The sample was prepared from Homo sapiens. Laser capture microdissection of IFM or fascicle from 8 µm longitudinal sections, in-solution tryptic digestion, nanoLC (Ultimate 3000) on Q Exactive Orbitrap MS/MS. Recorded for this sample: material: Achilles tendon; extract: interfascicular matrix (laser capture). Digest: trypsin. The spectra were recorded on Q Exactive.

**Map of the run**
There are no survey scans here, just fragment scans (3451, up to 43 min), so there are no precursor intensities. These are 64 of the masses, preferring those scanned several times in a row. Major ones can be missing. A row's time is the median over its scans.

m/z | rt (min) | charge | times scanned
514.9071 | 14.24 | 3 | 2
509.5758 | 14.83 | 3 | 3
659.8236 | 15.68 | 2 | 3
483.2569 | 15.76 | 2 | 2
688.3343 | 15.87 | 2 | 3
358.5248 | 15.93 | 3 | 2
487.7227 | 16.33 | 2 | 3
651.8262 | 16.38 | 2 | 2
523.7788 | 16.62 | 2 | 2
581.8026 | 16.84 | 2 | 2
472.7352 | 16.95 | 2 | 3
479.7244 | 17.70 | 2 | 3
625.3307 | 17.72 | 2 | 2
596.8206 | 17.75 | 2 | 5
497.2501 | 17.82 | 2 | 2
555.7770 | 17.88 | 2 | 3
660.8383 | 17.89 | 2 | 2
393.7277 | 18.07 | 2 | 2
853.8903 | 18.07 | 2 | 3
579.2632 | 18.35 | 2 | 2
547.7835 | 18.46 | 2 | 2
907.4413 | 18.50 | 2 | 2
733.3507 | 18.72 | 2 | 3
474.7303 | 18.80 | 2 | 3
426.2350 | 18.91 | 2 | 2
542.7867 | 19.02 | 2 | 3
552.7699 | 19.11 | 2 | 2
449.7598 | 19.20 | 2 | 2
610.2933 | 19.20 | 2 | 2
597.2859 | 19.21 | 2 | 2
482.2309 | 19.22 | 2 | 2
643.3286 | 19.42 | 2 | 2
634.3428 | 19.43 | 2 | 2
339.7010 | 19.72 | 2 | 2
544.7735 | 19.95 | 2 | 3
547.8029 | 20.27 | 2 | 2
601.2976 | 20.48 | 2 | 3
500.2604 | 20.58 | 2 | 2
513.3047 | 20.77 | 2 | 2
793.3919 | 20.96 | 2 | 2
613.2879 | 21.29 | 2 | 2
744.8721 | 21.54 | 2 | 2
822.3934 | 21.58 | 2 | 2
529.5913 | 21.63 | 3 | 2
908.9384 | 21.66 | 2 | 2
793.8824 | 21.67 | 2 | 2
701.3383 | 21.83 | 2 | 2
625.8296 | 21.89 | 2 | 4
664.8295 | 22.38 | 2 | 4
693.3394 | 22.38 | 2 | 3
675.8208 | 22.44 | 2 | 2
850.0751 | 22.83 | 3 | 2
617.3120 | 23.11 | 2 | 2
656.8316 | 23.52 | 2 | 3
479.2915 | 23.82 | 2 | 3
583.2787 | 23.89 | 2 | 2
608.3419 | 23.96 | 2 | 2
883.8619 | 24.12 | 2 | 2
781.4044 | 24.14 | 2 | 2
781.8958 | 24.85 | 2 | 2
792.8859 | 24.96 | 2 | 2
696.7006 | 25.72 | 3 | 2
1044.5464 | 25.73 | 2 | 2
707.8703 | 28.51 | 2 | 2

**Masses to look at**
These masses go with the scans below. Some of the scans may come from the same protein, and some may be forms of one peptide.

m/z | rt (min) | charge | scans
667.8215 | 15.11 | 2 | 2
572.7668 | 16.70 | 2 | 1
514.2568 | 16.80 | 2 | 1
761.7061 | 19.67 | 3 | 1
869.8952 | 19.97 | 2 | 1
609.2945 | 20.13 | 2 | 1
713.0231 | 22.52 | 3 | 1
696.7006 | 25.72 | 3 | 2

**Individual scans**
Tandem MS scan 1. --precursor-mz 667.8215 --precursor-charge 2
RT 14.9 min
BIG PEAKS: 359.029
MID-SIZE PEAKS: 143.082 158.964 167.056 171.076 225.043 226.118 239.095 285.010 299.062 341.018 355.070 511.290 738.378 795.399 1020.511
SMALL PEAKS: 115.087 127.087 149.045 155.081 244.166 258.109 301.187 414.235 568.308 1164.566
Call: GP(+15.99)SGPQGP(+15.99)GGPP(+15.99)GPK
Confidence: 75%
From: Collagen alpha-1(I) chain (COL1A1, P02452), if the peptide is right
Peak labels:
y(2): 244.17
y(3): 301.19
y(4): 414.24
y(5): 511.29
y(6): 568.31
y(8): 738.38
y(9): 795.40
y(11): 1020.51
y(13): 1164.57
b(2): 171.08
b(3): 258.11
a(2): 143.08

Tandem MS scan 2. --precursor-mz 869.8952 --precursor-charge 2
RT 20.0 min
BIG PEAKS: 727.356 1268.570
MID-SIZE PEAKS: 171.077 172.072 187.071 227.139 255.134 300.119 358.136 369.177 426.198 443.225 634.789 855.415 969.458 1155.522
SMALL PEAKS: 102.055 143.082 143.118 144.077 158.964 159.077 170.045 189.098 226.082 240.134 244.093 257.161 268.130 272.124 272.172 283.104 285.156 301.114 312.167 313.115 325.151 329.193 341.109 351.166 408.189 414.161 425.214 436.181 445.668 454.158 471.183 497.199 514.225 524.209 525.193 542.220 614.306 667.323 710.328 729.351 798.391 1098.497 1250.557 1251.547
Call: GENGLP(+15.99)GENGAP(+15.99)GPMGPR
Confidence: 75%
From: Collagen alpha-1(III) chain (COL3A1, P02461), if the peptide is right
Peak labels:
y(2): 272.17
y(3): 329.19
y(6): 614.31
y(7): 727.36
y(8): 798.39
y(9): 855.42
y(10): 969.46
y(11): 1098.50
y(12): 1155.52
y(13): 1268.57
y(13)++: 634.79
b(2): 187.07
b(3): 301.11
b(4): 358.14
y(3)-NH3: 312.17
y(7)-NH3: 710.33
y(13)-H2O: 1250.56
y(13)-NH3: 1251.55
b(3)-H2O: 283.10
b(4)-NH3: 341.11
a(2): 159.08
P(+15.99)G-CO internal: 143.08
NG-CO internal: 144.08
P(+15.99)G internal: 171.08
NG internal: 172.07
EN-H2O internal: 226.08
LP(+15.99) internal: 227.14
EN internal: 244.09
P(+15.99)GP internal: 268.13
NGL internal: 285.16
P(+15.99)GE internal: 300.12
P(+15.99)GEN internal: 414.16
P(+15.99)GENG internal: 471.18
P(+15.99)GENGA internal: 542.22
E immonium: 102.06

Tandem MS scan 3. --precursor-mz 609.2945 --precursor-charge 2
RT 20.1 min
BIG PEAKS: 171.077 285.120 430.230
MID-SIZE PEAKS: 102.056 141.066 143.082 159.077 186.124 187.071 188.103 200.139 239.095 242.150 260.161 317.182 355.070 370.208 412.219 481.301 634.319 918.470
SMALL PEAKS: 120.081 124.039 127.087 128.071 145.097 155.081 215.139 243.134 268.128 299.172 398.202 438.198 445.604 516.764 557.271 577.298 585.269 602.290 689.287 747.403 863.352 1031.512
Call: GEP(+15.99)GNIGFP(+15.99)GP(+15.99)K
Confidence: 75%
From: Collagen alpha-2(I) chain (COL1A2, P08123), if the peptide is right
Peak labels:
y(2): 260.16
y(3): 317.18
y(4): 430.23
y(5): 577.30
y(6): 634.32
y(7): 747.40
y(9): 918.47
y(10): 1031.51
b(2): 187.07
y(2)-H2O: 242.15
y(2)-NH3: 243.13
y(3)-H2O: 299.17
y(4)-H2O: 412.22
a(2): 159.08
P(+15.99)GN internal: 285.12
P(+15.99)GNI internal: 398.20
P(+15.99)GNIGF internal: 602.29
E immonium: 102.06
F immonium: 120.08

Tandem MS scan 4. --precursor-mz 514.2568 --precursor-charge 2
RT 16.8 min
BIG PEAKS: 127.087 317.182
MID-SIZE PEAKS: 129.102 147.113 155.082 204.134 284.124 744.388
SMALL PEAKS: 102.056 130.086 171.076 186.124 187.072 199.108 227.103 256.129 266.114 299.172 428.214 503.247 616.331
Call: unidentified

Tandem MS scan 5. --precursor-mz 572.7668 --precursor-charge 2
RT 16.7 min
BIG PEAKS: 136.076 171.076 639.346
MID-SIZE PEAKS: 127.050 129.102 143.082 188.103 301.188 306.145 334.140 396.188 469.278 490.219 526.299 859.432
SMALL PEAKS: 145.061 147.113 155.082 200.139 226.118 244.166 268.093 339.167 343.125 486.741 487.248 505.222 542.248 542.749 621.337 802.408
Call: GDP(+15.99)GYP(+15.99)GPAGPK
Confidence: 90%
From: Collagen alpha-3(VI) chain (COL6A3, P12111)
Peak labels:
y(1): 147.11
y(2): 244.17
y(3): 301.19
y(5): 469.28
y(6): 526.30
y(7): 639.35
y(8): 802.41
y(9): 859.43
y(10)++: 486.74
b(4): 343.13
y(1)-H2O: 129.10
b(3)-H2O: 268.09
a(2): 145.06
P(+15.99)G-CO internal: 143.08
GP internal: 155.08
P(+15.99)G internal: 171.08
GPA internal: 226.12
P(+15.99)GY internal: 334.14
P(+15.99)GPA internal: 339.17
P(+15.99)GPAG internal: 396.19
Y immonium: 136.08

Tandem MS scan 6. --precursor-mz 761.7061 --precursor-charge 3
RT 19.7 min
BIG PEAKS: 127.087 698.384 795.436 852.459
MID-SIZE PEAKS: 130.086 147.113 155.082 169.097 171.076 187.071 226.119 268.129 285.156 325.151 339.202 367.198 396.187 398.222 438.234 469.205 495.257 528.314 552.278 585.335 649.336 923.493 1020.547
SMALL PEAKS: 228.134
Call: GEGGPP(+15.99)GVAGPP(+15.99)GGSGPAGPP(+15.99)GPQGVK
Confidence: 30%
From: Collagen alpha-1(III) chain (COL3A1, P02461), if the peptide is right
Peak labels:
y(1): 147.11
y(5): 528.31
y(6): 585.34
y(7): 698.38
y(8): 795.44
y(8)++: 398.22
y(9): 852.46
y(10): 923.49
y(11): 1020.55
b(2): 187.07
y(1)-NH3: 130.09
GP-CO internal: 127.09
GP internal: 155.08
PA internal: 169.10
P(+15.99)G internal: 171.08
PQ internal: 226.12
GVA internal: 228.13
GPP(+15.99) internal: 268.13
QGV internal: 285.16
GGPP(+15.99) internal: 325.15
PP(+15.99)GV internal: 367.20
P(+15.99)GPQ internal: 396.19
PP(+15.99)GVA internal: 438.23
PP(+15.99)GGSG internal: 469.21
PP(+15.99)GVAG internal: 495.26
P(+15.99)GPQGV internal: 552.28

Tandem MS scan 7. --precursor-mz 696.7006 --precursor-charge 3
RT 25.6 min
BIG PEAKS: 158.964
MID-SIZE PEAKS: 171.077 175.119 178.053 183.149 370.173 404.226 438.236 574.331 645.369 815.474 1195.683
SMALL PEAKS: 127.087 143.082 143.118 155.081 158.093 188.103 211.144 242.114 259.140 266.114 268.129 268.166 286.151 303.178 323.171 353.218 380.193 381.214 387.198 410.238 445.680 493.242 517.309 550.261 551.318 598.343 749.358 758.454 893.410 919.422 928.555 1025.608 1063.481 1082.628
Call: GSPGAQGPP(+15.99)GAP(+15.99)GPLGIAGITGAR
Confidence: 65%
From: Collagen alpha-1(III) chain (COL3A1, P02461), if the peptide is right
Peak labels:
y(1): 175.12
y(3): 303.18
y(4): 404.23
y(5): 517.31
y(6): 574.33
y(7): 645.37
y(8): 758.45
y(9): 815.47
y(10): 928.56
y(11): 1025.61
y(12): 1082.63
y(13): 1195.68
y(13)++: 598.34
b(3): 242.11
b(5): 370.17
b(11): 893.41
b(13): 1063.48
y(1)-NH3: 158.09
y(3)-NH3: 286.15
y(4)-NH3: 387.20
PG-CO internal: 127.09
P(+15.99)G-CO internal: 143.08
PG internal: 155.08
P(+15.99)G internal: 171.08
PL-CO internal: 183.15
PL internal: 211.14
GPP(+15.99) internal: 268.13
GPL internal: 268.17
P(+15.99)GPL internal: 381.21
P(+15.99)GPLG internal: 438.24
P(+15.99)GPLGI internal: 551.32

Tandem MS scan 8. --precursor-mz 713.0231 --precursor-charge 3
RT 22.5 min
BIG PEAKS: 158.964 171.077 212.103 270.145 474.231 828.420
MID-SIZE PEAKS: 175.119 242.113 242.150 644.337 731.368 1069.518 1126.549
Call: GEP(+15.99)GVVGAVGTAGPSGPSGLP(+15.99)GER
Confidence: 40%
From: Collagen alpha-2(I) chain (COL1A2, P08123), if the peptide is right
Peak labels:
y(1): 175.12
y(4): 474.23
y(6): 644.34
y(7): 731.37
y(8): 828.42
y(11): 1069.52
y(12): 1126.55
P(+15.99)G internal: 171.08
GPS internal: 242.11
P(+15.99)GV internal: 270.15

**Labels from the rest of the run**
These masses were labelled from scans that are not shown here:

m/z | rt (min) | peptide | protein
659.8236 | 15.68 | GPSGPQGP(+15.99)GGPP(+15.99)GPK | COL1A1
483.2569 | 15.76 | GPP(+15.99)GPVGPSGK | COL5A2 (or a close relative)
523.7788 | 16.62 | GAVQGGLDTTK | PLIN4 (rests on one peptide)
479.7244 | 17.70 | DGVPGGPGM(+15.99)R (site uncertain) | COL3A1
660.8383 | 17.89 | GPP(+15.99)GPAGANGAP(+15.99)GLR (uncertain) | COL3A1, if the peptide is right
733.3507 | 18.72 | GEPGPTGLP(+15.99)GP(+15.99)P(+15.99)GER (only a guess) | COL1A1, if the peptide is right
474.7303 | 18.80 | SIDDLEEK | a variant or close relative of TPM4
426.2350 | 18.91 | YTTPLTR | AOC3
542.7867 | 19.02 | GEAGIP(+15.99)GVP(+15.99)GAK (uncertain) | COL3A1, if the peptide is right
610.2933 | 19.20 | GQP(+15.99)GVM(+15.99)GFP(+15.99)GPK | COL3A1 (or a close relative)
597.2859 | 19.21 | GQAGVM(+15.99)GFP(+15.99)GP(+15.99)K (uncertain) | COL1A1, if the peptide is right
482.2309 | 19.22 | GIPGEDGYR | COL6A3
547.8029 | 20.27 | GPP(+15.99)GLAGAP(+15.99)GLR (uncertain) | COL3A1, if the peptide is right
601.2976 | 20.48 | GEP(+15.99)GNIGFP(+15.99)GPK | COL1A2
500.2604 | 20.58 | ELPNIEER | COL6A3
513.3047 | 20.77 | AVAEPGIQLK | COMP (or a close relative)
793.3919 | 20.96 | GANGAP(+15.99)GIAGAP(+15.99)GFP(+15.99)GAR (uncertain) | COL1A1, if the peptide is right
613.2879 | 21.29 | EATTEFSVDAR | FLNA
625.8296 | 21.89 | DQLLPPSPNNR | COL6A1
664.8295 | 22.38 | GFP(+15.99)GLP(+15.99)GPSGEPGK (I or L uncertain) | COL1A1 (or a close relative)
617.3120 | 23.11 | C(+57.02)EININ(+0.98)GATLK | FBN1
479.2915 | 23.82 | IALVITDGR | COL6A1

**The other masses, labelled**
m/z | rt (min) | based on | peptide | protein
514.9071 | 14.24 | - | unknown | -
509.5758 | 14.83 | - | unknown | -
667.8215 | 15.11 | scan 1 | GP(+15.99)SGPQGP(+15.99)GGPP(+15.99)GPK (uncertain) | COL1A1, if the peptide is right
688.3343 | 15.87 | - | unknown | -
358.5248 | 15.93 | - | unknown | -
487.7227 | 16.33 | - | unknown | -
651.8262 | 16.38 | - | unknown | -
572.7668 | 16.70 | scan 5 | GDP(+15.99)GYP(+15.99)GPAGPK | COL6A3
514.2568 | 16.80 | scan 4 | unknown | -
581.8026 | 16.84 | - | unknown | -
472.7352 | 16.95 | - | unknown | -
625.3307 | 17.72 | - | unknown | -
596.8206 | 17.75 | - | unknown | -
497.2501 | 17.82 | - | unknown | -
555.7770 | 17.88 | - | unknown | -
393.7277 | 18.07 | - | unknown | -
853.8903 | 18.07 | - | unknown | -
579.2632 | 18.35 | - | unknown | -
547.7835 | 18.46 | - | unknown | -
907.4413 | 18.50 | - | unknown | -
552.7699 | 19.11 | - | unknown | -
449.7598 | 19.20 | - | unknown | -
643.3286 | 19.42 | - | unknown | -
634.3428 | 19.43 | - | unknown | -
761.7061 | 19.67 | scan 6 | GEGGPP(+15.99)GVAGPP(+15.99)GGSGPAGPP(+15.99)GPQGVK (only a guess) | COL3A1, if the peptide is right
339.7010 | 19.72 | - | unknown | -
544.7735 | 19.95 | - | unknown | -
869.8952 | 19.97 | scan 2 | GENGLP(+15.99)GENGAP(+15.99)GPMGPR (uncertain) | COL3A1, if the peptide is right
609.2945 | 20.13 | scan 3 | GEP(+15.99)GNIGFP(+15.99)GP(+15.99)K (uncertain) | COL1A2, if the peptide is right
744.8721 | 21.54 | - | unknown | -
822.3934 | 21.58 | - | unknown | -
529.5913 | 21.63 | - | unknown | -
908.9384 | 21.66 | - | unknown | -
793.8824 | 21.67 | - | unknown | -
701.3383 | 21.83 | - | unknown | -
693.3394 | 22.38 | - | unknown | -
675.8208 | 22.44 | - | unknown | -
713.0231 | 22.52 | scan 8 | GEP(+15.99)GVVGAVGTAGPSGPSGLP(+15.99)GER (only a guess) | COL1A2, if the peptide is right
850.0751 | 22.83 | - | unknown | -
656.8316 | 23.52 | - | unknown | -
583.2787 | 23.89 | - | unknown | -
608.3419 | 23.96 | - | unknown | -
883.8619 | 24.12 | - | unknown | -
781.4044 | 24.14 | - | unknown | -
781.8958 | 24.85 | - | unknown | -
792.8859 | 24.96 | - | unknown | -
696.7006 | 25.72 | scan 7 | GSPGAQGPP(+15.99)GAP(+15.99)GPLGIAGITGAR (uncertain) | COL3A1, if the peptide is right
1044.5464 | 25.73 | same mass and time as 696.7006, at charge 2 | GSPGAQGPP(+15.99)GAP(+15.99)GPLGIAGITGAR (uncertain) | COL3A1, if the peptide is right
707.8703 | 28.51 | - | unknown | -